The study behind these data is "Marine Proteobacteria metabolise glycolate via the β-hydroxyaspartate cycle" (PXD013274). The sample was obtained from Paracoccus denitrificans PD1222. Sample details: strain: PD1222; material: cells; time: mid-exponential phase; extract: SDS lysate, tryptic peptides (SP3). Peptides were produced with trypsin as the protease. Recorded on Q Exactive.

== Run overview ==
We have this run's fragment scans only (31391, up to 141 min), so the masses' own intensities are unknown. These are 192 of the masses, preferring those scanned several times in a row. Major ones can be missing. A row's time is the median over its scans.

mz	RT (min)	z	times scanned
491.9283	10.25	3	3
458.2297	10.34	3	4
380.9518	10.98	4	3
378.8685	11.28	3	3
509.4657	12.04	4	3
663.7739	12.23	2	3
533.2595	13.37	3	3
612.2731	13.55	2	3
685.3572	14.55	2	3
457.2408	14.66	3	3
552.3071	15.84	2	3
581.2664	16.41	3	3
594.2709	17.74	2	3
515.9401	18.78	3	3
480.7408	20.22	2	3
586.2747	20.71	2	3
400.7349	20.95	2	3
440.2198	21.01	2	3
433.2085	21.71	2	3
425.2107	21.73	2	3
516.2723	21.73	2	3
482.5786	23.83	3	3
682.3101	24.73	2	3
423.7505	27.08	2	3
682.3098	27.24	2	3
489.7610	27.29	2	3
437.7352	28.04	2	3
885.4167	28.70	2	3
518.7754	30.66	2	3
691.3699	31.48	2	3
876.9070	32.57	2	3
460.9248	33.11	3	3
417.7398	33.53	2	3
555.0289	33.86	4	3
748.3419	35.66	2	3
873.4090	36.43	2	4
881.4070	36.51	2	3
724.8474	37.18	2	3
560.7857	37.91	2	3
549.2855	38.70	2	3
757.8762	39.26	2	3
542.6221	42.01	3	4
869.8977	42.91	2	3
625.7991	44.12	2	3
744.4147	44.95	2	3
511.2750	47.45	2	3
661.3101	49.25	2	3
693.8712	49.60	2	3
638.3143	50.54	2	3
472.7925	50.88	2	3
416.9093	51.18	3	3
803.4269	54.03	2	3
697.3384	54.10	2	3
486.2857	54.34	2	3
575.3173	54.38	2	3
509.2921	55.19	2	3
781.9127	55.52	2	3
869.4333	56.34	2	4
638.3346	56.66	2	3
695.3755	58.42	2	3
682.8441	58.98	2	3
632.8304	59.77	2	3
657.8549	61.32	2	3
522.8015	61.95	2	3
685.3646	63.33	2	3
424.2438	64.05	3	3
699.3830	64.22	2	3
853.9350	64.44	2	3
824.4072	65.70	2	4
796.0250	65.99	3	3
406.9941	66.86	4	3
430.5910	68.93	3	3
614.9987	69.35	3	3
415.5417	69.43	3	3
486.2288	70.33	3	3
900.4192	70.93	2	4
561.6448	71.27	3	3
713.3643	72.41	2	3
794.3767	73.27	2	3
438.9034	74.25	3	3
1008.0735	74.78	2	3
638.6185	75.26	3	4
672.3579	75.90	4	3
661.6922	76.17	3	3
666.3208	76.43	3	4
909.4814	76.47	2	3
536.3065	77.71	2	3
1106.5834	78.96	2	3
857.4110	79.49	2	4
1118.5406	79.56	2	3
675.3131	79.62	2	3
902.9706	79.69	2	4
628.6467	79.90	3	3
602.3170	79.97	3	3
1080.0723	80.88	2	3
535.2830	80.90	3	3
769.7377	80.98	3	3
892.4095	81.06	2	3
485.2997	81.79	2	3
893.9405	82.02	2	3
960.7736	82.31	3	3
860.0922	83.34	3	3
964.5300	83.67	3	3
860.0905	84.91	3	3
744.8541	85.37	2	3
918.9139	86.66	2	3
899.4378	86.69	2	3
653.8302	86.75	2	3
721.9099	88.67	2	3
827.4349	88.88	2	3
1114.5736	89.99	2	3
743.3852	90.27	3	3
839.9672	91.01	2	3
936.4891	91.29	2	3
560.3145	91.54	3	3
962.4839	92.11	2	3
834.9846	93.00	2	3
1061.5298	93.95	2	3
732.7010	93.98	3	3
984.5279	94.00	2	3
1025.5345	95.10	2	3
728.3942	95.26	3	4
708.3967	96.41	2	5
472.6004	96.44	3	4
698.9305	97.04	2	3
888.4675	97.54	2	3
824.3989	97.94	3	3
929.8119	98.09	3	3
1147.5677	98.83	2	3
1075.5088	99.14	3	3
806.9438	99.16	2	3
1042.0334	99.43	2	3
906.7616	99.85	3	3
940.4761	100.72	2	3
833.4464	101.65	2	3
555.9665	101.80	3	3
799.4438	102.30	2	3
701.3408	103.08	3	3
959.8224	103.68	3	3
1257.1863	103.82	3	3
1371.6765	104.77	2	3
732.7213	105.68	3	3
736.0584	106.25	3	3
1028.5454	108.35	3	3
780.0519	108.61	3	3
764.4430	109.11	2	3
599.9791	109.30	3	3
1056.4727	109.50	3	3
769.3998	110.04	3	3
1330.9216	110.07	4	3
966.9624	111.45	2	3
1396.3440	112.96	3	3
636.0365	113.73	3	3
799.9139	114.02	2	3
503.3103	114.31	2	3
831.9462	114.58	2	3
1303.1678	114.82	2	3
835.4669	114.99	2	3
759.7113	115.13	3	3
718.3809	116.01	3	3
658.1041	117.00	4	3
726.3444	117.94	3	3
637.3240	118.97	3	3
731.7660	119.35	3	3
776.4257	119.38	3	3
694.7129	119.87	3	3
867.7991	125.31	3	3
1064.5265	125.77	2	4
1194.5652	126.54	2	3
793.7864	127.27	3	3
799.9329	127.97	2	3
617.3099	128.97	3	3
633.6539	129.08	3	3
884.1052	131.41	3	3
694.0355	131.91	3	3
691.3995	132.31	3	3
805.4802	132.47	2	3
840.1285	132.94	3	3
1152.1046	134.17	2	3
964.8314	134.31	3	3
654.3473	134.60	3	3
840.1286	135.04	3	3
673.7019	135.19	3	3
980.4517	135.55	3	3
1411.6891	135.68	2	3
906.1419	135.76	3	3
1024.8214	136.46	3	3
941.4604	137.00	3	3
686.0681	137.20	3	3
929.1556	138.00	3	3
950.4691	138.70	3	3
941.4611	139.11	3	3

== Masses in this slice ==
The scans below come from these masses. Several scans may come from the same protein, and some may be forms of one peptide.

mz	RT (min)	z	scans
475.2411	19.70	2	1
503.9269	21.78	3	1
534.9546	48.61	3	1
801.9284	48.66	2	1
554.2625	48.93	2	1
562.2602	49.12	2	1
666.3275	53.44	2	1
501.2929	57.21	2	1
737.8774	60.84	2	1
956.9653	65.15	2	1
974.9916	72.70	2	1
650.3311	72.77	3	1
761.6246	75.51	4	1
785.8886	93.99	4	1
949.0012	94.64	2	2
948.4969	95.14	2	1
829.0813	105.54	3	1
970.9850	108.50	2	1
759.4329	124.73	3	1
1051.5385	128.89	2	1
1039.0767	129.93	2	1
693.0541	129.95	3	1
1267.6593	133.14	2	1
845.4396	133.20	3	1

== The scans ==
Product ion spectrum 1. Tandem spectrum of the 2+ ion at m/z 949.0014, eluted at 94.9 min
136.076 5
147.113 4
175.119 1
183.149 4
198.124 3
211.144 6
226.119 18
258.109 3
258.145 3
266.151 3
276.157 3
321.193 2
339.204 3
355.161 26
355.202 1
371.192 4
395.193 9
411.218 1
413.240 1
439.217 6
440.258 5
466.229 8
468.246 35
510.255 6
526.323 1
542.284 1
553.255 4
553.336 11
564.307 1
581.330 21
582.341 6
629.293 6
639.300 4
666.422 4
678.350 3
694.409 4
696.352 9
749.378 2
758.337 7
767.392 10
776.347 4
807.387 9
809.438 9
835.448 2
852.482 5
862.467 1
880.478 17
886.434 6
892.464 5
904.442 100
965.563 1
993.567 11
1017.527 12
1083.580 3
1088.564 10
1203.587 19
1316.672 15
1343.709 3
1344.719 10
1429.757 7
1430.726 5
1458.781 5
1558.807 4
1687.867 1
Assignment: IPQELLDALPPAEAYEK
Posterior probability: 99%
Alternatives: none
Source protein: Extracellular solute-binding protein, family 1 (Pden_0829, A1B097)
Identified fragments: 147.113 is y1 | 276.157 is y2 | 439.217 is y3 | 510.255 is y4 | 639.300 is y5 | 807.387 is y7 | 904.442 is y8 | 1017.527 is y9 | 1088.564 is y10 | 1203.587 is y11 | 1316.672 is y12 | 1429.757 is y13 | 1558.807 is y14 | 892.464 is y16^2 | 211.144 is b2 | 339.204 is b3 | 468.246 is b4 | 581.330 is b5 | 694.409 is b6 | 809.438 is b7 | 880.478 is b8 | 993.567 is b9 | 1458.781 is b14 | 258.145 is y2-H2O | 886.434 is y8-H2O | 321.193 is b3-H2O | 564.307 is b5-NH3 | 862.467 is b8-H2O | 183.149 is a2 | 553.336 is a5 | 666.422 is a6 | 852.482 is a8 | 965.563 is a9 | 198.124 is PQ-CO internal | 226.119 is PQ internal | 258.109 is QE internal | 266.151 is PPA internal | 355.161 is PQE internal | 371.192 is QEL internal | 395.193 is PPAE internal | 413.240 is LLDA internal | 466.229 is PPAEA internal | 629.293 is PPAEAY internal | 696.352 is PQELLD internal | 136.076 is imm. Y

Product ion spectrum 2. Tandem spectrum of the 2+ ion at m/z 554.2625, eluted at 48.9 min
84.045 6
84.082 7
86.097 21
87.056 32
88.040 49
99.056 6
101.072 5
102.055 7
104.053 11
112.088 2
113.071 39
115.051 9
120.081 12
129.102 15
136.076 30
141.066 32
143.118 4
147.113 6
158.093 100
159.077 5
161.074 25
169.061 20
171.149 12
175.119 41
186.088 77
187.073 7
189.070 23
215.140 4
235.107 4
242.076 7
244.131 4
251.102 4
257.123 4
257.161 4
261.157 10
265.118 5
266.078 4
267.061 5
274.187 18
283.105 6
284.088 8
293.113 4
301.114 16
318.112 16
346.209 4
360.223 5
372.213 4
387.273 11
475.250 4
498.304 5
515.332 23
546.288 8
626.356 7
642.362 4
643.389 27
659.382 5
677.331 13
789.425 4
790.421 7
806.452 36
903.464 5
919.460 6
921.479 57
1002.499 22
Assignment: GMELMADVNK
Posterior probability: 99%
Alternatives: none
Source protein: Extracellular solute-binding protein, family 1 (Pden_0829, A1B097)
Identified fragments: 147.113 is y1 | 261.157 is y2 | 360.223 is y3 | 475.250 is y4 | 546.288 is y5 | 677.331 is y6 | 790.421 is y7 | 919.460 is y8 | 189.070 is b2 | 318.112 is b3 | 129.102 is y1-H2O | 244.131 is y2-NH3 | 161.074 is a2 | 84.045 is imm. E-H2O | 84.082 is imm. K-NH3 | 86.097 is imm. L/I | 87.056 is imm. N | 88.040 is imm. D | 102.055 is imm. E | 104.053 is imm. M

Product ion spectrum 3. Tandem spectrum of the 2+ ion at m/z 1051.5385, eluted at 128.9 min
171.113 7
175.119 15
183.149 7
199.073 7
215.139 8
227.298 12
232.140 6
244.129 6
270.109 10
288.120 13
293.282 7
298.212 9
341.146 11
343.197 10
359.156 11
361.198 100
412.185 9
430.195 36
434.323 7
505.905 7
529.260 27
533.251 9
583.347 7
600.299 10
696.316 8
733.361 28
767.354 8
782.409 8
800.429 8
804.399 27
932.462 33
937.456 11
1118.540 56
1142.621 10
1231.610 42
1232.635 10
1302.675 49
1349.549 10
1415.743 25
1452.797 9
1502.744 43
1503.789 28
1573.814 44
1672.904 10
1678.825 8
Assignment: ADTAAVASLALWQASLGDWR
Posterior probability: 99%
Alternatives: none
Source protein: Ribosomal RNA small subunit methyltransferase E (Pden_0624, A1AZP2)
Identified fragments: 175.119 is y1 | 361.198 is y2 | 533.251 is y4 | 733.361 is y6 | 804.399 is y7 | 932.462 is y8 | 1118.540 is y9 | 1231.610 is y10 | 1302.675 is y11 | 1415.743 is y12 | 1573.814 is y14 | 1672.904 is y15 | 288.120 is b3 | 359.156 is b4 | 430.195 is b5 | 529.260 is b6 | 600.299 is b7 | 270.109 is b3-H2O | 341.146 is b4-H2O | 412.185 is b5-H2O | 782.409 is b9-H2O | 171.113 is AV internal | 244.129 is TAA internal | 298.212 is LAL internal | 343.197 is TAAV internal

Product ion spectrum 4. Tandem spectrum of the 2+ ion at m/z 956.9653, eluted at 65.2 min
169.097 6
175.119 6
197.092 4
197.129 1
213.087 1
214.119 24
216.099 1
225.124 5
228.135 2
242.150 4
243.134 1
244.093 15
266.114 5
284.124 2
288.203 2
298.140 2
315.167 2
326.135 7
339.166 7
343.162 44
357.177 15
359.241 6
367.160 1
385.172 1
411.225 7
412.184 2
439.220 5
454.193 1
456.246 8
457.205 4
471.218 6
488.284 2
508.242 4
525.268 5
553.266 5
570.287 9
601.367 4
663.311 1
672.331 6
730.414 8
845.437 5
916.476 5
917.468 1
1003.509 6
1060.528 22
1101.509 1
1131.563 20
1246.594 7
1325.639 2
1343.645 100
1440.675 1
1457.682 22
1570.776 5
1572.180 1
Assignment: VNELNPDAGSADELEAIR
Posterior probability: 99%
Alternatives: none
Source protein: Extracellular solute-binding protein, family 1 (Pden_0829, A1B097)
Identified fragments: 175.119 is y1 | 288.203 is y2 | 359.241 is y3 | 488.284 is y4 | 601.367 is y5 | 730.414 is y6 | 845.437 is y7 | 916.476 is y8 | 1003.509 is y9 | 1060.528 is y10 | 1131.563 is y11 | 1246.594 is y12 | 1343.645 is y13 | 672.331 is y13^2 | 1457.682 is y14 | 1570.776 is y15 | 214.119 is b2 | 343.162 is b3 | 456.246 is b4 | 570.287 is b5 | 1325.639 is y13-H2O | 197.092 is b2-NH3 | 326.135 is b3-NH3 | 439.220 is b4-NH3 | 553.266 is b5-NH3 | 315.167 is a3 | 213.087 is PD internal | 216.099 is AGS internal | 225.124 is EL-H2O internal | 228.135 is LN internal | 243.134 is EL internal | 244.093 is NE internal | 284.124 is PDA internal | 339.166 is NEL-H2O internal | 357.177 is NEL internal | 471.218 is NELN internal

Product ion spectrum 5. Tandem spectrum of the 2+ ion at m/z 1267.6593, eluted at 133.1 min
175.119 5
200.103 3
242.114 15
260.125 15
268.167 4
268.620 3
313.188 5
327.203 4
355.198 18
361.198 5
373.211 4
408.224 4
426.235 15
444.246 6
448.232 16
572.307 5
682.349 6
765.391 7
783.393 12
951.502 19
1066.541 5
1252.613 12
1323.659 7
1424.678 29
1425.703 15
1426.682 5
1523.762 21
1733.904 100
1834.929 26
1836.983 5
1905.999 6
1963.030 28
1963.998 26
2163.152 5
Assignment: SATIAQGATPIVTAWDYNLLSWR
Posterior probability: 99%
Alternatives: none
Source protein: Extracellular solute-binding protein, family 1 (Pden_0829, A1B097)
Identified fragments: 175.119 is y1 | 361.198 is y2 | 448.232 is y3 | 951.502 is y7 | 1066.541 is y8 | 1252.613 is y9 | 1323.659 is y10 | 1424.678 is y11 | 1523.762 is y12 | 1733.904 is y14 | 1834.929 is y15 | 1905.999 is y16 | 1963.030 is y17 | 260.125 is b3 | 373.211 is b4 | 444.246 is b5 | 572.307 is b6 | 242.114 is b3-H2O | 355.198 is b4-H2O | 426.235 is b5-H2O | 682.349 is b8-H2O | 783.393 is b9-H2O | 200.103 is AQ internal | 313.188 is IAQ internal

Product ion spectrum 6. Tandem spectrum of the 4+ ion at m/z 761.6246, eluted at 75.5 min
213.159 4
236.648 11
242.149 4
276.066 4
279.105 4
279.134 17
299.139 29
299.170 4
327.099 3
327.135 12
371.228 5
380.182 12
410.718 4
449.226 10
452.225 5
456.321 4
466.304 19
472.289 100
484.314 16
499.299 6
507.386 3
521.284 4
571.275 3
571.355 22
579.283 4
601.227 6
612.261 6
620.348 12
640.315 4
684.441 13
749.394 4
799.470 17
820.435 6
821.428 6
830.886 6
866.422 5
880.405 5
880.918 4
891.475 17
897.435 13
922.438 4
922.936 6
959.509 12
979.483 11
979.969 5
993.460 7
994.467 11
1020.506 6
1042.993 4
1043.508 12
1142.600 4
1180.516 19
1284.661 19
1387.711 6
Assignment: LQAHAVEAAEQC[Carbamidomethyl]GGTHVPEVC[Carbamidomethyl]DLVPLSR
Posterior probability: 99%
Alternatives: none
Source protein: Ribosomal RNA small subunit methyltransferase E (Pden_0624, A1AZP2)
Identified fragments: 472.289 is y4 | 236.648 is y4^2 | 571.355 is y5 | 684.441 is y6 | 799.470 is y7 | 959.509 is y8 | 1284.661 is y11 | 242.149 is b2 | 521.284 is b5 | 620.348 is b6 | 749.394 is b7 | 820.435 is b8 | 410.718 is b8^2 | 891.475 is b9 | 1020.506 is b10 | 830.886 is b16^2 | 880.405 is b17^2 | 993.460 is b19^2 | 1042.993 is b20^2 | 1180.516 is b22^2 | 213.159 is LV internal | 276.066 is C[Carbamidomethyl]D internal | 601.227 is PEVC[Carbamidomethyl]D internal

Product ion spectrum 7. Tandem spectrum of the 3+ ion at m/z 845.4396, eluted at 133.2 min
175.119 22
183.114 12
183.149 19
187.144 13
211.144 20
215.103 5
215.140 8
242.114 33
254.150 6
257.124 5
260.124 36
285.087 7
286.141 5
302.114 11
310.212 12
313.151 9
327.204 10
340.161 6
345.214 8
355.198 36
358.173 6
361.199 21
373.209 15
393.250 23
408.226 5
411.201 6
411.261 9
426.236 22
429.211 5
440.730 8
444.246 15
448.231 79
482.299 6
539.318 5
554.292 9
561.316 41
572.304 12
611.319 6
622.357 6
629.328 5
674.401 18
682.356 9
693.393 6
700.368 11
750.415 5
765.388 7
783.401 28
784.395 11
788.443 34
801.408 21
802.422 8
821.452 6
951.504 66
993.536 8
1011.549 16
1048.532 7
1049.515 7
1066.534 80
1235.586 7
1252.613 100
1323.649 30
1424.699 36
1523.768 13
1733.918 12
Same neutral mass as scan 5, in a different charge state and at about the same time. Shared peaks include that scan's y3, y7, y8, y9, y10, y11, y12 and y14.
Assignment: SATIAQGATPIVTAWDYNLLSWR
Posterior probability: 99%
Alternatives: none
Source protein: Extracellular solute-binding protein, family 1 (Pden_0829, A1B097)
Identified fragments: 175.119 is y1 | 361.199 is y2 | 448.231 is y3 | 561.316 is y4 | 674.401 is y5 | 788.443 is y6 | 951.504 is y7 | 1066.534 is y8 | 1252.613 is y9 | 1323.649 is y10 | 1424.699 is y11 | 1523.768 is y12 | 1733.918 is y14 | 260.124 is b3 | 373.209 is b4 | 444.246 is b5 | 572.304 is b6 | 629.328 is b7 | 700.368 is b8 | 801.408 is b9 | 1011.549 is b11 | 1048.532 is y8-H2O | 1049.515 is y8-NH3 | 1235.586 is y9-NH3 | 242.114 is b3-H2O | 355.198 is b4-H2O | 426.236 is b5-H2O | 554.292 is b6-H2O | 611.319 is b7-H2O | 682.356 is b8-H2O | 783.401 is b9-H2O | 993.536 is b11-H2O | 345.214 is a4 | 183.149 is PI-CO internal | 187.144 is TI-CO internal | 211.144 is PI internal | 215.140 is TI internal | 257.124 is AQG internal | 302.114 is WD internal | 310.212 is PIV internal | 358.173 is QGAT internal | 411.261 is TPIV internal | 482.299 is PIVTA internal

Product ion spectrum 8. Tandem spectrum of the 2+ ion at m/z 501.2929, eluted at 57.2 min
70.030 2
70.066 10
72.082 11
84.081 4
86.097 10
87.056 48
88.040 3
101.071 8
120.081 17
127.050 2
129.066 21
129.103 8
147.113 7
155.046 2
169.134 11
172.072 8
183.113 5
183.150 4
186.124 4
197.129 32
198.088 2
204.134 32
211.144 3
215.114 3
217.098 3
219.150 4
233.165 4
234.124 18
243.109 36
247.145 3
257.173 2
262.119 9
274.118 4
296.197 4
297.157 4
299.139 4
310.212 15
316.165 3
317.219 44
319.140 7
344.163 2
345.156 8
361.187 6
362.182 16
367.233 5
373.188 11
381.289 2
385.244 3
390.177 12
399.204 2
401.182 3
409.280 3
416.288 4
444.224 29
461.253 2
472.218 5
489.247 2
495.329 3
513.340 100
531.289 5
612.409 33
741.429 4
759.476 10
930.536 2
Assignment: AGNFVPVIGK
Posterior probability: 99%
Alternatives: none
Source protein: Extracellular solute-binding protein, family 1 (Pden_0829, A1B097)
Identified fragments: 147.113 is y1 | 204.134 is y2 | 317.219 is y3 | 416.288 is y4 | 513.340 is y5 | 257.173 is y5^2 | 612.409 is y6 | 759.476 is y7 | 930.536 is y9 | 129.066 is b2 | 243.109 is b3 | 390.177 is b4 | 489.247 is b5 | 129.103 is y1-H2O | 186.124 is y2-H2O | 472.218 is b5-NH3 | 101.071 is a2 | 215.114 is a3 | 362.182 is a4 | 461.253 is a5 | 169.134 is VP-CO internal | 172.072 is GN internal | 197.129 is VP internal | 219.150 is FV-CO internal | 234.124 is NF-CO internal | 247.145 is FV internal | 262.119 is NF internal | 296.197 is VPV internal | 310.212 is PVI internal | 319.140 is GNF internal | 361.187 is NFV internal | 367.233 is PVIG internal | 409.280 is VPVI internal | 70.066 is imm. P | 72.082 is imm. V | 84.081 is imm. K-NH3 | 86.097 is imm. L/I | 87.056 is imm. N | 120.081 is imm. F

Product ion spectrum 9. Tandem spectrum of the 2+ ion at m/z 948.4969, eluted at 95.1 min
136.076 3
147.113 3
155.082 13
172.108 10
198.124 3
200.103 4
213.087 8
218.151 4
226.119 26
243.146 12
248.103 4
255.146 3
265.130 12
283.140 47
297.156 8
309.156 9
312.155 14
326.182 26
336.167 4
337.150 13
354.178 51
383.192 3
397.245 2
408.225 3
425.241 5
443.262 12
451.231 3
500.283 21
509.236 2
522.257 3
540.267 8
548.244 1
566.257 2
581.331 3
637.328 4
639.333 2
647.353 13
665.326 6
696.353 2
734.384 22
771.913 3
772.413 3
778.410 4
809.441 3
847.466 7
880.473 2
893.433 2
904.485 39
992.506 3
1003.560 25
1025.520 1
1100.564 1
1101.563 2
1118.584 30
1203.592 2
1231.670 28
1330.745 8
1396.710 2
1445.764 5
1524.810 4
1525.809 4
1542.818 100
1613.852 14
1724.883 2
Assignment: GPQAPDVIDVGLSFGPQAK
Posterior probability: 99%
Alternatives: none
Source protein: Extracellular solute-binding protein, family 1 (Pden_0829, A1B097)
Identified fragments: 147.113 is y1 | 218.151 is y2 | 443.262 is y4 | 500.283 is y5 | 647.353 is y6 | 734.384 is y7 | 847.466 is y8 | 904.485 is y9 | 1003.560 is y10 | 1118.584 is y11 | 1231.670 is y12 | 1330.745 is y13 | 1445.764 is y14 | 1542.818 is y15 | 771.913 is y15^2 | 1613.852 is y16 | 155.082 is b2 | 283.140 is b3 | 354.178 is b4 | 451.231 is b5 | 566.257 is b6 | 665.326 is b7 | 778.410 is b8 | 893.433 is b9 | 992.506 is b10 | 1396.710 is b14 | 1101.563 is y11-NH3 | 1524.810 is y15-H2O | 1724.883 is y17-NH3 | 265.130 is b3-H2O | 336.167 is b4-H2O | 337.150 is b4-NH3 | 548.244 is b6-H2O | 255.146 is a3 | 326.182 is a4 | 637.328 is a7 | 172.108 is QA-CO internal | 198.124 is PQ-CO internal | 200.103 is QA internal | 213.087 is PD internal | 226.119 is PQ internal | 297.156 is PQA internal | 312.155 is PDV internal | 383.192 is APDV internal | 425.241 is PDVI internal | 509.236 is PQAPD internal | 540.267 is PDVID internal | 639.333 is PDVIDV internal | 772.413 is y15^2 isotope | 1525.809 is y15-H2O isotope
Probably co-isolated: IPQELLDALPPAEAYEK, charge 2, m/z 949.00; its peaks: 581.331 is b5 | 809.441 is b7 | 880.473 is b8 | 1203.592 is y11

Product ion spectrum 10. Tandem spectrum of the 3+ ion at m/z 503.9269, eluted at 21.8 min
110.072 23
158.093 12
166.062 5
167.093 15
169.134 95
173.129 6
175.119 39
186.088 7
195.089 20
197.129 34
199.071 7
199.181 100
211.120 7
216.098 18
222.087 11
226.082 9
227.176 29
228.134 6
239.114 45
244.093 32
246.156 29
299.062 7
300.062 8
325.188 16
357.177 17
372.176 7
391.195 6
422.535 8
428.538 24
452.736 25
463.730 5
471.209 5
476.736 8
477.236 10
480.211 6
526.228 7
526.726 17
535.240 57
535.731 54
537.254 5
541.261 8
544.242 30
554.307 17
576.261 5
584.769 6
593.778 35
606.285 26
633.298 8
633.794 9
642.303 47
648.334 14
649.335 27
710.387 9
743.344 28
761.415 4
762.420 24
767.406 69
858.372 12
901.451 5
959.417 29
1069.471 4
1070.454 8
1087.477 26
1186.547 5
Assignment: ILPVQTDHTNSER
Posterior probability: 99%
Alternatives: none
Source protein: Ribosomal RNA small subunit methyltransferase E (Pden_0624, A1AZP2)
Identified fragments: 175.119 is y1 | 391.195 is y3 | 606.285 is y5 | 743.344 is y6 | 372.176 is y6^2 | 858.372 is y7 | 959.417 is y8 | 480.211 is y8^2 | 1087.477 is y9 | 544.242 is y9^2 | 1186.547 is y10 | 593.778 is y10^2 | 642.303 is y11^2 | 428.538 is y11^3 | 227.176 is b2 | 158.093 is y1-NH3 | 471.209 is y8-H2O^2 | 1069.471 is y9-H2O | 1070.454 is y9-NH3 | 535.240 is y9-H2O^2 | 535.731 is y9-NH3^2 | 584.769 is y10-H2O^2 | 633.298 is y11-H2O^2 | 633.794 is y11-NH3^2 | 199.181 is a2 | 169.134 is PV-CO internal | 197.129 is PV internal | 211.120 is HT-CO internal | 216.098 is TN internal | 228.134 is VQ internal | 239.114 is HT internal | 325.188 is PVQ internal | 541.261 is PVQTD internal | 110.072 is imm. H

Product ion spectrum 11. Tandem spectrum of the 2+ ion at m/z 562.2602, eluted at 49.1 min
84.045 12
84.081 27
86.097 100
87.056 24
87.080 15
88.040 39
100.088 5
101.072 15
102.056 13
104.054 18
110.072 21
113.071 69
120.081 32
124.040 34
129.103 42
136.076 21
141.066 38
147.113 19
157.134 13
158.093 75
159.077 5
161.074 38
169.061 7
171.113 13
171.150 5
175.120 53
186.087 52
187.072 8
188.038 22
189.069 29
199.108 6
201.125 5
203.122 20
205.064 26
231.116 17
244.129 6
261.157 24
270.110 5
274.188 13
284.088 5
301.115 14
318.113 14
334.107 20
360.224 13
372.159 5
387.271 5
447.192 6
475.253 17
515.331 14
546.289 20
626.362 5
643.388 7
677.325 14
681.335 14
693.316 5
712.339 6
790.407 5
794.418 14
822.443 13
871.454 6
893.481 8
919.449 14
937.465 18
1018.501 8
Compared with scan 2, the neutral mass is about 16.00 Da heavier. Recurring here: that scan's y1, y2, y3, y4, y5, y6, y7 and y8. Moved by the same mass: that scan's b2 to 205.064, b3 to 334.107.
Assignment: GM[Oxidation]ELMADVNK
Posterior probability: 99%
Alternatives: none
Source protein: Extracellular solute-binding protein, family 1 (Pden_0829, A1B097)
Identified fragments: 147.113 is y1 | 261.157 is y2 | 360.224 is y3 | 475.253 is y4 | 546.289 is y5 | 677.325 is y6 | 790.407 is y7 | 919.449 is y8 | 205.064 is b2 | 334.107 is b3 | 447.192 is b4 | 129.103 is y1-H2O | 244.129 is y2-NH3 | 141.066 is b2-CH4SO | 270.110 is b3-CH4SO | 318.113 is MAD internal | 84.045 is imm. E-H2O | 84.081 is imm. K-NH3 | 86.097 is imm. L/I | 87.056 is imm. N | 88.040 is imm. D | 102.056 is imm. E | 104.054 is imm. M

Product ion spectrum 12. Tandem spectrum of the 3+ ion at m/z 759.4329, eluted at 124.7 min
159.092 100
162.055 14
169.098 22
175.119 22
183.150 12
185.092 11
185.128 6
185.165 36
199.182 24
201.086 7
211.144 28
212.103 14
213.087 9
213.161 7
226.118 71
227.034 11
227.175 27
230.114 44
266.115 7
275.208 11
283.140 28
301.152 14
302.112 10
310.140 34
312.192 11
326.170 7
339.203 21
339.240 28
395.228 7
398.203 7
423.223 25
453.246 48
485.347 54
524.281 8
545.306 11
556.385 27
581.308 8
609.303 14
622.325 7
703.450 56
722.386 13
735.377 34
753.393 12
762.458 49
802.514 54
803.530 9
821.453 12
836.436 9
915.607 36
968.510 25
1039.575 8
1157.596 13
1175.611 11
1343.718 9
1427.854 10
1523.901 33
Assignment: QTAPQLNPPDLWLVFAPIKK
Posterior probability: 99%
Alternatives: none
Source protein: Ribosomal RNA small subunit methyltransferase E (Pden_0624, A1AZP2)
Identified fragments: 275.208 is y2 | 485.347 is y4 | 556.385 is y5 | 703.450 is y6 | 802.514 is y7 | 915.607 is y8 | 1523.901 is y13 | 762.458 is y13^2 | 230.114 is b2 | 301.152 is b3 | 398.203 is b4 | 753.393 is b7 | 1175.611 is b11 | 212.103 is b2-H2O | 213.087 is b2-NH3 | 283.140 is b3-H2O | 622.325 is b6-NH3 | 735.377 is b7-H2O | 1157.596 is b11-H2O | 169.098 is AP internal | 183.150 is PI-CO internal | 185.165 is LV-CO internal | 211.144 is PI internal | 213.161 is LV internal | 226.118 is PQ internal | 310.140 is PPD internal | 326.170 is PDL internal | 339.203 is PQL internal | 339.240 is PIK internal | 423.223 is PPDL internal | 453.246 is PQLN internal | 609.303 is PPDLW internal | 722.386 is PPDLWL internal | 159.092 is imm. W

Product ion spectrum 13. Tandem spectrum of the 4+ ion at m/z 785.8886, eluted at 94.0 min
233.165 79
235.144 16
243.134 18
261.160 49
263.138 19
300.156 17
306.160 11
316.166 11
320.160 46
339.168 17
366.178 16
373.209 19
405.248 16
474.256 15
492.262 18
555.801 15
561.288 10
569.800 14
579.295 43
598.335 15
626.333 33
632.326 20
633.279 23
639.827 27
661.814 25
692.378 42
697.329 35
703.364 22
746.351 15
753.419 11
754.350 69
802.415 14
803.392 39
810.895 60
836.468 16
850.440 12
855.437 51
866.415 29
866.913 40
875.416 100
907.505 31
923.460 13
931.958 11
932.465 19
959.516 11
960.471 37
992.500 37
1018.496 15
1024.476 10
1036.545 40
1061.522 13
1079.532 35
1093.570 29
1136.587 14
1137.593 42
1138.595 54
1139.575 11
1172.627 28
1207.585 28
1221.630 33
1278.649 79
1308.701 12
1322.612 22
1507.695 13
Assignment: LFIDHPLAEGQGIELNADQSHYLSSVMR
Posterior probability: 99%
Alternatives: none
Source protein: Ribosomal RNA small subunit methyltransferase E (Pden_0624, A1AZP2)
Identified fragments: 306.160 is y2 | 492.262 is y4 | 579.295 is y5 | 692.378 is y6 | 855.437 is y7 | 992.500 is y8 | 1079.532 is y9 | 1207.585 is y10 | 1322.612 is y11 | 661.814 is y11^2 | 697.329 is y12^2 | 1507.695 is y13 | 754.350 is y13^2 | 810.895 is y14^2 | 875.416 is y15^2 | 931.958 is y16^2 | 960.471 is y17^2 | 261.160 is b2 | 626.333 is b5 | 836.468 is b7 | 907.505 is b8 | 1036.545 is b9 | 1093.570 is b10 | 1221.630 is b11 | 1278.649 is b12 | 639.827 is b12^2 | 474.256 is y4-H2O | 561.288 is y5-H2O | 1061.522 is y9-H2O | 866.415 is y15-H2O^2 | 866.913 is y15-NH3^2 | 233.165 is a2 | 598.335 is a5 | 243.134 is IE internal | 300.156 is GIE internal | 366.178 is IDH internal | 932.465 is y16^2 isotope

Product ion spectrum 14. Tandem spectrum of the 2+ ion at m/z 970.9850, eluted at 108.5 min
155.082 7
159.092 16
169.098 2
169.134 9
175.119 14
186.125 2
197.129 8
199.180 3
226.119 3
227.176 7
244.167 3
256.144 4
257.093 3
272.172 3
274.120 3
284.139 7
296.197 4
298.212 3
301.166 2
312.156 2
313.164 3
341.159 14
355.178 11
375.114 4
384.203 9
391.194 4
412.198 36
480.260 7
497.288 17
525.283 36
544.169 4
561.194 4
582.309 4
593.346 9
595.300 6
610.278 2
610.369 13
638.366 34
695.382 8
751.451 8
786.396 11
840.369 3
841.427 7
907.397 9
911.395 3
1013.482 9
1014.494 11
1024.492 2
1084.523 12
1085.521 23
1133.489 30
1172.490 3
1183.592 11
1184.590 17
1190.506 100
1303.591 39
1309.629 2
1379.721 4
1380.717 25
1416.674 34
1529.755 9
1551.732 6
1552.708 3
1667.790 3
Assignment: GPWAILIGPEGGWSESER
Posterior probability: 90%
Alternatives: none
Source protein: Ribosomal RNA small subunit methyltransferase E (Pden_0624, A1AZP2)
Identified fragments: 175.119 is y1 | 391.194 is y3 | 907.397 is y8 | 1133.489 is y10 | 1190.506 is y11 | 1303.591 is y12 | 1416.674 is y13 | 1529.755 is y14 | 155.082 is b2 | 341.159 is b3 | 412.198 is b4 | 525.283 is b5 | 638.366 is b6 | 751.451 is b7 | 1172.490 is y11-H2O | 313.164 is a3 | 384.203 is a4 | 497.288 is a5 | 610.369 is a6 | 199.180 is IL-CO internal | 227.176 is IL internal | 256.144 is PW-CO internal | 274.120 is WS internal | 284.139 is PW internal | 298.212 is AIL internal | 355.178 is PWA internal | 159.092 is imm. W

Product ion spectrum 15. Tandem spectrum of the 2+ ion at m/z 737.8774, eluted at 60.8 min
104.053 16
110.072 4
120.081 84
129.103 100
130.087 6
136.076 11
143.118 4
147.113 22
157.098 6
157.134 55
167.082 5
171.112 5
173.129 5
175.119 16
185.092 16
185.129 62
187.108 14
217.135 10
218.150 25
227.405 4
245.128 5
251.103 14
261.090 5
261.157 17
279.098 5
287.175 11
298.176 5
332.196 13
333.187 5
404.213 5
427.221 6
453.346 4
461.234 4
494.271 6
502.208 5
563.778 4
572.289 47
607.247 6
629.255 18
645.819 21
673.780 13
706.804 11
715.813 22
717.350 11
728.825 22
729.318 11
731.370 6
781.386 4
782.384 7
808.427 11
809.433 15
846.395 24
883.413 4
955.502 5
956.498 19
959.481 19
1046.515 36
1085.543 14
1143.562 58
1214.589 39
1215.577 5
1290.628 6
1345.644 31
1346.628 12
Assignment: AIFPSLEQQEANK
Posterior probability: 99%
Alternatives: none
Source protein: Extracellular solute-binding protein, family 1 (Pden_0829, A1B097)
Identified fragments: 147.113 is y1 | 261.157 is y2 | 461.234 is y4 | 717.350 is y6 | 846.395 is y7 | 959.481 is y8 | 1046.515 is y9 | 572.289 is y10^2 | 1290.628 is y11 | 645.819 is y11^2 | 185.129 is b2 | 332.196 is b3 | 1143.562 is b10 | 1214.589 is b11 | 129.103 is y1-H2O | 130.087 is y1-NH3 | 563.778 is y10-NH3^2 | 157.134 is a2 | 157.098 is PS-CO internal | 167.082 is PS-H2O internal | 185.092 is PS internal | 217.135 is FP-CO internal | 245.128 is FP internal | 298.176 is PSL internal | 427.221 is PSLE internal | 120.081 is imm. F

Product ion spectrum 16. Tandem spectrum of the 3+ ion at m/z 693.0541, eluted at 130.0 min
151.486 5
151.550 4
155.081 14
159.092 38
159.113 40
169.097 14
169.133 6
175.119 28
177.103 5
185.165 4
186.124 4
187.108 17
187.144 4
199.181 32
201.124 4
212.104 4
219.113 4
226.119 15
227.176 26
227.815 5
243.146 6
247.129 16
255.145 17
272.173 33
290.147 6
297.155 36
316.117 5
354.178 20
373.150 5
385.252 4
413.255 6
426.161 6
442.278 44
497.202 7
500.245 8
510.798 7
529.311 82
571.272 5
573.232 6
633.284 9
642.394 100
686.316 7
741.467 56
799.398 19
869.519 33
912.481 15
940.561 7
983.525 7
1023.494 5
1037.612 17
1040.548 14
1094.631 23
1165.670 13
Assignment: ILWADEALAGPAQVLSGLPR
Posterior probability: 99%
Alternatives: none
Source protein: Ribosomal RNA small subunit methyltransferase E (Pden_0624, A1AZP2)
Identified fragments: 175.119 is y1 | 272.173 is y2 | 385.252 is y3 | 442.278 is y4 | 529.311 is y5 | 642.394 is y6 | 741.467 is y7 | 869.519 is y8 | 940.561 is y9 | 1037.612 is y10 | 1094.631 is y11 | 1165.670 is y12 | 227.176 is b2 | 413.255 is b3 | 799.398 is b7 | 912.481 is b8 | 983.525 is b9 | 1040.548 is b10 | 255.145 is y2-NH3 | 510.798 is y10-NH3^2 | 199.181 is a2 | 155.081 is GP internal | 169.097 is PA internal | 201.124 is LS internal | 226.119 is AGP internal | 297.155 is PAQ internal | 316.117 is ADE internal | 354.178 is GPAQ internal | 373.150 is WAD internal | 159.092 is imm. W

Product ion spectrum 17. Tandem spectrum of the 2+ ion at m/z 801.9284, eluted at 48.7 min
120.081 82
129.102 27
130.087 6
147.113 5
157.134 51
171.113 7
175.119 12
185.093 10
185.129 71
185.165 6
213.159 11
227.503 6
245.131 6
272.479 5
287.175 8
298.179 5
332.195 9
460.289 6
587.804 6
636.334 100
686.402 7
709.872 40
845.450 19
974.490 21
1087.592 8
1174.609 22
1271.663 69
Relative to scan 15, this peptide measures about 128.10 Da heavier. Shared peaks include scan 15's b2, b3 and y1. Shifted by that mass, divided by the ion's charge: that scan's y6 to 845.450 (y7 here), y7 to 974.490 (y8 here), y9 to 1174.609 (y10 here), y10^2 to 636.334 (y11^2 here), y11^2 to 709.872 (y12^2 here).
Assignment: AIFPSLEQQEANKK
Posterior probability: 99%
Alternatives: none
Source protein: Extracellular solute-binding protein, family 1 (Pden_0829, A1B097)
Identified fragments: 147.113 is y1 | 460.289 is y4 | 845.450 is y7 | 974.490 is y8 | 1174.609 is y10 | 587.804 is y10^2 | 1271.663 is y11 | 636.334 is y11^2 | 709.872 is y12^2 | 185.129 is b2 | 332.195 is b3 | 129.102 is y1-H2O | 130.087 is y1-NH3 | 157.134 is a2 | 185.093 is PS internal | 245.131 is FP internal | 298.179 is PSL internal | 120.081 is imm. F

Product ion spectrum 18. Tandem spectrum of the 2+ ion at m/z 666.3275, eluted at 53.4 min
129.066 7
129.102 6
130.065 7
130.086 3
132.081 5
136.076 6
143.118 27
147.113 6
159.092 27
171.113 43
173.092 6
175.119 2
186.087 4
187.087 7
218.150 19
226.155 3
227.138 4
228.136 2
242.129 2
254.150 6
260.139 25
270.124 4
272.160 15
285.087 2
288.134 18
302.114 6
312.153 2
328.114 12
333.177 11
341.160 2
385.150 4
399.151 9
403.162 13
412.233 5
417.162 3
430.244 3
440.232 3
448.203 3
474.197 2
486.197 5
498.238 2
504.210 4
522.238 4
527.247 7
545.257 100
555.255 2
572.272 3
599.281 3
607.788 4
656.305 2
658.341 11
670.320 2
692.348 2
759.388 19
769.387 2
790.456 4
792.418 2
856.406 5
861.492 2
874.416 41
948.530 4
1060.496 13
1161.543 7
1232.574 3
Assignment: VATWDTIPDDAK
Posterior probability: 99%
Alternatives: none
Source protein: Extracellular solute-binding protein, family 1 (Pden_0829, A1B097)
Identified fragments: 147.113 is y1 | 218.150 is y2 | 333.177 is y3 | 448.203 is y4 | 545.257 is y5 | 658.341 is y6 | 759.388 is y7 | 874.416 is y8 | 1060.496 is y9 | 1161.543 is y10 | 1232.574 is y11 | 171.113 is b2 | 272.160 is b3 | 129.102 is y1-H2O | 130.086 is y1-NH3 | 527.247 is y5-H2O | 856.406 is y8-H2O | 522.238 is y9-NH3^2 | 572.272 is y10-H2O^2 | 607.788 is y11-H2O^2 | 254.150 is b3-H2O | 440.232 is b4-H2O | 555.255 is b5-H2O | 656.305 is b6-H2O | 769.387 is b7-H2O | 143.118 is a2 | 173.092 is AT internal | 260.139 is TW-CO internal | 270.124 is TW-H2O internal | 288.134 is TW internal | 302.114 is WD internal | 328.114 is PDD internal | 385.150 is TWD-H2O internal | 399.151 is PDDA internal | 403.162 is TWD internal | 474.197 is ATWD internal | 504.210 is TWDT internal | 159.092 is imm. W

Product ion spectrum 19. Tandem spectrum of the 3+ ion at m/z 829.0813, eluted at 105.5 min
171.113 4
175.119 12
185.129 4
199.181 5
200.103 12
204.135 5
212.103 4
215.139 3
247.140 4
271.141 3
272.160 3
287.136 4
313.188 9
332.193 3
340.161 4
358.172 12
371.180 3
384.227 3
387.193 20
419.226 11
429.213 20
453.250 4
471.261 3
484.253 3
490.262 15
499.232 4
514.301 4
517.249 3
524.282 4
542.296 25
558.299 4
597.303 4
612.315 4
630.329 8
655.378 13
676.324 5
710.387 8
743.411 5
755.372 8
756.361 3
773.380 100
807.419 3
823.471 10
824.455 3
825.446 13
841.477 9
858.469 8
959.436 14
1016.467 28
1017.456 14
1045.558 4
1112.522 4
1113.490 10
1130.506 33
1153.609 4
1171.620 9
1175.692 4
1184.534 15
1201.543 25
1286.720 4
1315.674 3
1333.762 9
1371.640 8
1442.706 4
Assignment: ASAQAIISVMAAGIANGGEPGEASGQK
Posterior probability: 99%
Alternatives: none
Source protein: Extracellular solute-binding protein, family 1 (Pden_0829, A1B097)
Identified fragments: 332.193 is y3 | 419.226 is y4 | 490.262 is y5 | 676.324 is y7 | 773.380 is y8 | 387.193 is y8^2 | 959.436 is y10 | 1016.467 is y11 | 1130.506 is y12 | 1201.543 is y13 | 1371.640 is y15 | 358.172 is b4 | 429.213 is b5 | 542.296 is b6 | 655.378 is b7 | 841.477 is b9 | 1171.620 is b13 | 755.372 is y8-H2O | 756.361 is y8-NH3 | 1113.490 is y12-NH3 | 212.103 is b3-H2O | 340.161 is b4-H2O | 524.282 is b6-H2O | 823.471 is b9-H2O | 824.455 is b9-NH3 | 1153.609 is b13-H2O | 514.301 is a6 | 171.113 is GI internal | 185.129 is AI internal | 200.103 is AQ internal | 271.141 is AQA internal | 287.136 is SAQ internal | 313.188 is QAI internal | 384.227 is AQAI internal

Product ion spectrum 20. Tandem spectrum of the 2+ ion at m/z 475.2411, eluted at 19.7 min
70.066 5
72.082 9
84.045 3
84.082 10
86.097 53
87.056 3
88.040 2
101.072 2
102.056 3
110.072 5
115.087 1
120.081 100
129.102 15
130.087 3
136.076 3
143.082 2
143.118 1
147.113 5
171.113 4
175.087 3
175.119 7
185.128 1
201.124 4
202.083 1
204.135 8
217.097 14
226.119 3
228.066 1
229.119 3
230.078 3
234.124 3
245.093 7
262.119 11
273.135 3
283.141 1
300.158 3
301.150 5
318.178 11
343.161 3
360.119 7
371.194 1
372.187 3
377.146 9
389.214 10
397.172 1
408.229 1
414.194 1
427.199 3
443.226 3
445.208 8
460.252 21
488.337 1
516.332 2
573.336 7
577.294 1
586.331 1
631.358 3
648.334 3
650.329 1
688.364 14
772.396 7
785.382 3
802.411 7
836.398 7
Assignment: FNDLAANGK
Posterior probability: 99%
Alternatives: none
Source protein: Extracellular solute-binding protein, family 1 (Pden_0829, A1B097)
Identified fragments: 147.113 is y1 | 204.135 is y2 | 318.178 is y3 | 389.214 is y4 | 460.252 is y5 | 573.336 is y6 | 688.364 is y7 | 802.411 is y8 | 262.119 is b2 | 377.146 is b3 | 129.102 is y1-H2O | 130.087 is y1-NH3 | 301.150 is y3-NH3 | 372.187 is y4-NH3 | 443.226 is y5-NH3 | 785.382 is y8-NH3 | 245.093 is b2-NH3 | 360.119 is b3-NH3 | 234.124 is a2 | 115.087 is AA-CO internal | 143.082 is AA internal | 185.128 is LA internal | 201.124 is DL-CO internal | 202.083 is ND-CO internal | 229.119 is DL internal | 230.078 is ND internal | 300.158 is DLA internal | 343.161 is NDL internal | 371.194 is DLAA internal | 84.082 is imm. K-NH3 | 86.097 is imm. L/I | 87.056 is imm. N | 88.040 is imm. D | 120.081 is imm. F

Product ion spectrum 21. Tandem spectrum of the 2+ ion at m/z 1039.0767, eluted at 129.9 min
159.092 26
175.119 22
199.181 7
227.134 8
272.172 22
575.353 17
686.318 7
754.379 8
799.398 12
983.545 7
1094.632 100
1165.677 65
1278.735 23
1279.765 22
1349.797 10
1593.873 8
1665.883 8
The same neutral mass as scan 16, in a different charge state and at about the same time. Recurring here: scan 16's b7, y1, y2, y11 and y12.
Assignment: ILWADEALAGPAQVLSGLPR
Posterior probability: 90%
Alternatives: none
Source protein: Ribosomal RNA small subunit methyltransferase E (Pden_0624, A1AZP2)
Identified fragments: 175.119 is y1 | 272.172 is y2 | 1094.632 is y11 | 1165.677 is y12 | 1278.735 is y13 | 1349.797 is y14 | 1593.873 is y16 | 799.398 is b7 | 199.181 is a2 | 159.092 is imm. W

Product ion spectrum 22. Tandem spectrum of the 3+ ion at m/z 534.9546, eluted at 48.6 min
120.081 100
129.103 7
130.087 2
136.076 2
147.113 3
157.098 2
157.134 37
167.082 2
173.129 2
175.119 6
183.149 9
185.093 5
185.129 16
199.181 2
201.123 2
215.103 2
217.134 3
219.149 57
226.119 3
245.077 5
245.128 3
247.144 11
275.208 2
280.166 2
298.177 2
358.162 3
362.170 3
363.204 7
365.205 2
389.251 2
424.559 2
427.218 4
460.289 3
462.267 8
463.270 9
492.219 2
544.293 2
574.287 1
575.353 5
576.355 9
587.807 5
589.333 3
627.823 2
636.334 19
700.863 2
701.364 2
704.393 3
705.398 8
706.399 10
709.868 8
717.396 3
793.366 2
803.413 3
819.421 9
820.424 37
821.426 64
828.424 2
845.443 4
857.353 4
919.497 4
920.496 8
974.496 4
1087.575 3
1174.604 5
The same neutral mass as scan 17, in a different charge state and at about the same time. Recurring here: scan 17's y1, y4, y7, y8, y10, y10^2, y11^2 and y12^2.
Assignment: AIFPSLEQQEANKK
Posterior probability: 99%
Alternatives: none
Source protein: Extracellular solute-binding protein, family 1 (Pden_0829, A1B097)
Identified fragments: 147.113 is y1 | 275.208 is y2 | 389.251 is y3 | 460.289 is y4 | 589.333 is y5 | 717.396 is y6 | 845.443 is y7 | 974.496 is y8 | 1087.575 is y9 | 544.293 is y9^2 | 1174.604 is y10 | 587.807 is y10^2 | 636.334 is y11^2 | 424.559 is y11^3 | 709.868 is y12^2 | 185.129 is b2 | 129.103 is y1-H2O | 130.087 is y1-NH3 | 828.424 is y7-NH3 | 627.823 is y11-NH3^2 | 700.863 is y12-H2O^2 | 157.134 is a2 | 157.098 is PS-CO internal | 167.082 is PS-H2O internal | 173.129 is SL-CO internal | 185.093 is PS internal | 201.123 is SL internal | 217.134 is FP-CO internal | 245.128 is FP internal | 280.166 is PSL-H2O internal | 298.177 is PSL internal | 427.218 is PSLE internal | 120.081 is imm. F | 701.364 is y12-H2O^2 isotope

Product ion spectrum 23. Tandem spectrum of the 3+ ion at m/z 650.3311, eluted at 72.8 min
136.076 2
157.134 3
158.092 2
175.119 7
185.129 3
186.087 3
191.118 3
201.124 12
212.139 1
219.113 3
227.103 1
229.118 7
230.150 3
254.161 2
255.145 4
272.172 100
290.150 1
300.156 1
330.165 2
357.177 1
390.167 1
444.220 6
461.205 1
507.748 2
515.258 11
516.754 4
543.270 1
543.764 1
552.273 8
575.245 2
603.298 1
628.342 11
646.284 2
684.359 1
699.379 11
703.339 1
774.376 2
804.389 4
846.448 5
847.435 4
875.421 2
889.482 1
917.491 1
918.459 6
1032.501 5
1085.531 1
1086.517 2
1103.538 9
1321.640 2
Assignment: DLTKPEYANAFALAGDPR
Posterior probability: 99%
Alternatives: none
Source protein: Extracellular solute-binding protein, family 1 (Pden_0829, A1B097)
Identified fragments: 175.119 is y1 | 272.172 is y2 | 444.220 is y4 | 515.258 is y5 | 628.342 is y6 | 699.379 is y7 | 846.448 is y8 | 917.491 is y9 | 229.118 is b2 | 330.165 is b3 | 684.359 is b6 | 918.459 is b8 | 1032.501 is b9 | 516.754 is b9^2 | 1103.538 is b10 | 552.273 is b10^2 | 1321.640 is b12 | 158.092 is y1-NH3 | 254.161 is y2-H2O | 255.145 is y2-NH3 | 507.748 is b9-H2O^2 | 1085.531 is b10-H2O | 1086.517 is b10-NH3 | 543.270 is b10-H2O^2 | 543.764 is b10-NH3^2 | 201.124 is a2 | 157.134 is AL-CO internal | 185.129 is AL internal | 186.087 is AN internal | 191.118 is AF-CO internal | 212.139 is TK-H2O internal | 219.113 is AF internal | 227.103 is PE internal | 230.150 is TK internal | 290.150 is AFA internal | 357.177 is LAGD internal | 390.167 is PEY internal | 461.205 is PEYA internal | 575.245 is PEYAN internal | 646.284 is PEYANA internal | 136.076 is imm. Y

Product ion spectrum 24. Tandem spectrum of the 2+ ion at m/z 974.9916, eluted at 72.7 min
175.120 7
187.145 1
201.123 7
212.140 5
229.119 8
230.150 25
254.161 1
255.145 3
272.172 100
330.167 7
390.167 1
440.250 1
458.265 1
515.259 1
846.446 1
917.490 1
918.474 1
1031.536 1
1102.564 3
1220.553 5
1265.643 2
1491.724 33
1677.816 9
Same neutral mass as scan 23, at another charge and at about the same time. Shared peaks include that scan's b2, b3, b8, y1, y2, y5, y8 and y9.
Assignment: DLTKPEYANAFALAGDPR
Posterior probability: 99%
Alternatives: none
Source protein: Extracellular solute-binding protein, family 1 (Pden_0829, A1B097)
Identified fragments: 175.120 is y1 | 272.172 is y2 | 515.259 is y5 | 846.446 is y8 | 917.490 is y9 | 1031.536 is y10 | 1102.564 is y11 | 1265.643 is y12 | 1491.724 is y14 | 229.119 is b2 | 330.167 is b3 | 458.265 is b4 | 918.474 is b8 | 1677.816 is b16 | 254.161 is y2-H2O | 255.145 is y2-NH3 | 440.250 is b4-H2O | 201.123 is a2 | 212.140 is TK-H2O internal | 230.150 is TK internal | 390.167 is PEY internal

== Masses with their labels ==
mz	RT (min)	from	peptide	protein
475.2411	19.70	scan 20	FNDLAANGK	Extracellular solute-binding protein, family 1 (A1B097)
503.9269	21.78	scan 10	ILPVQTDHTNSER	Ribosomal RNA small subunit methyltransferase E (A1AZP2)
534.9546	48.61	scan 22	AIFPSLEQQEANKK	Extracellular solute-binding protein, family 1 (A1B097)
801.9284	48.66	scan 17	AIFPSLEQQEANKK	Extracellular solute-binding protein, family 1 (A1B097)
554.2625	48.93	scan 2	GMELMADVNK	Extracellular solute-binding protein, family 1 (A1B097)
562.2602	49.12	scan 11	GM[Oxidation]ELMADVNK	Extracellular solute-binding protein, family 1 (A1B097)
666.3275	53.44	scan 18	VATWDTIPDDAK	Extracellular solute-binding protein, family 1 (A1B097)
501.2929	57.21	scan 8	AGNFVPVIGK	Extracellular solute-binding protein, family 1 (A1B097)
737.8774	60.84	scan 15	AIFPSLEQQEANK	Extracellular solute-binding protein, family 1 (A1B097)
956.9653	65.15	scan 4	VNELNPDAGSADELEAIR	Extracellular solute-binding protein, family 1 (A1B097)
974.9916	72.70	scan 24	DLTKPEYANAFALAGDPR	Extracellular solute-binding protein, family 1 (A1B097)
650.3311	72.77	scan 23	DLTKPEYANAFALAGDPR	Extracellular solute-binding protein, family 1 (A1B097)
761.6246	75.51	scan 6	LQAHAVEAAEQC[Carbamidomethyl]GGTHVPEVC[Carbamidomethyl]DLVPLSR	Ribosomal RNA small subunit methyltransferase E (A1AZP2)
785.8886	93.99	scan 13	LFIDHPLAEGQGIELNADQSHYLSSVMR	Ribosomal RNA small subunit methyltransferase E (A1AZP2)
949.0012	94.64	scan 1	IPQELLDALPPAEAYEK	Extracellular solute-binding protein, family 1 (A1B097)
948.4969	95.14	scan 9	GPQAPDVIDVGLSFGPQAK	Extracellular solute-binding protein, family 1 (A1B097)
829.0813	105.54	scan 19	ASAQAIISVMAAGIANGGEPGEASGQK	Extracellular solute-binding protein, family 1 (A1B097)
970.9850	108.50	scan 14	GPWAILIGPEGGWSESER	Ribosomal RNA small subunit methyltransferase E (A1AZP2)
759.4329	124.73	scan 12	QTAPQLNPPDLWLVFAPIKK	Ribosomal RNA small subunit methyltransferase E (A1AZP2)
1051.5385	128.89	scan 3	ADTAAVASLALWQASLGDWR	Ribosomal RNA small subunit methyltransferase E (A1AZP2)
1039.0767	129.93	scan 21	ILWADEALAGPAQVLSGLPR	Ribosomal RNA small subunit methyltransferase E (A1AZP2)
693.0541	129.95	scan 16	ILWADEALAGPAQVLSGLPR	Ribosomal RNA small subunit methyltransferase E (A1AZP2)
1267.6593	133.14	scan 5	SATIAQGATPIVTAWDYNLLSWR	Extracellular solute-binding protein, family 1 (A1B097)
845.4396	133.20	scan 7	SATIAQGATPIVTAWDYNLLSWR	Extracellular solute-binding protein, family 1 (A1B097)

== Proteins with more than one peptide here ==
- Scans 1, 2, 4, 5, 7, 8, 9, 11, 15, 17, 18, 19, 20, 22, 23 and 24: 12 peptides of Extracellular solute-binding protein, family 1 (Pden_0829, A1B097). These scans cover residues 68-85, 92-110, 120-131, 163-250 and 313-352 of its 368 residues.
- Scans 3, 6, 10, 12, 13, 14, 16 and 21: 7 peptides of Ribosomal RNA small subunit methyltransferase E (Pden_0624, A1AZP2). These scans cover residues 6-33, 69-88, 106-118, 124-151, 162-199 and 220-239 of its 239 residues.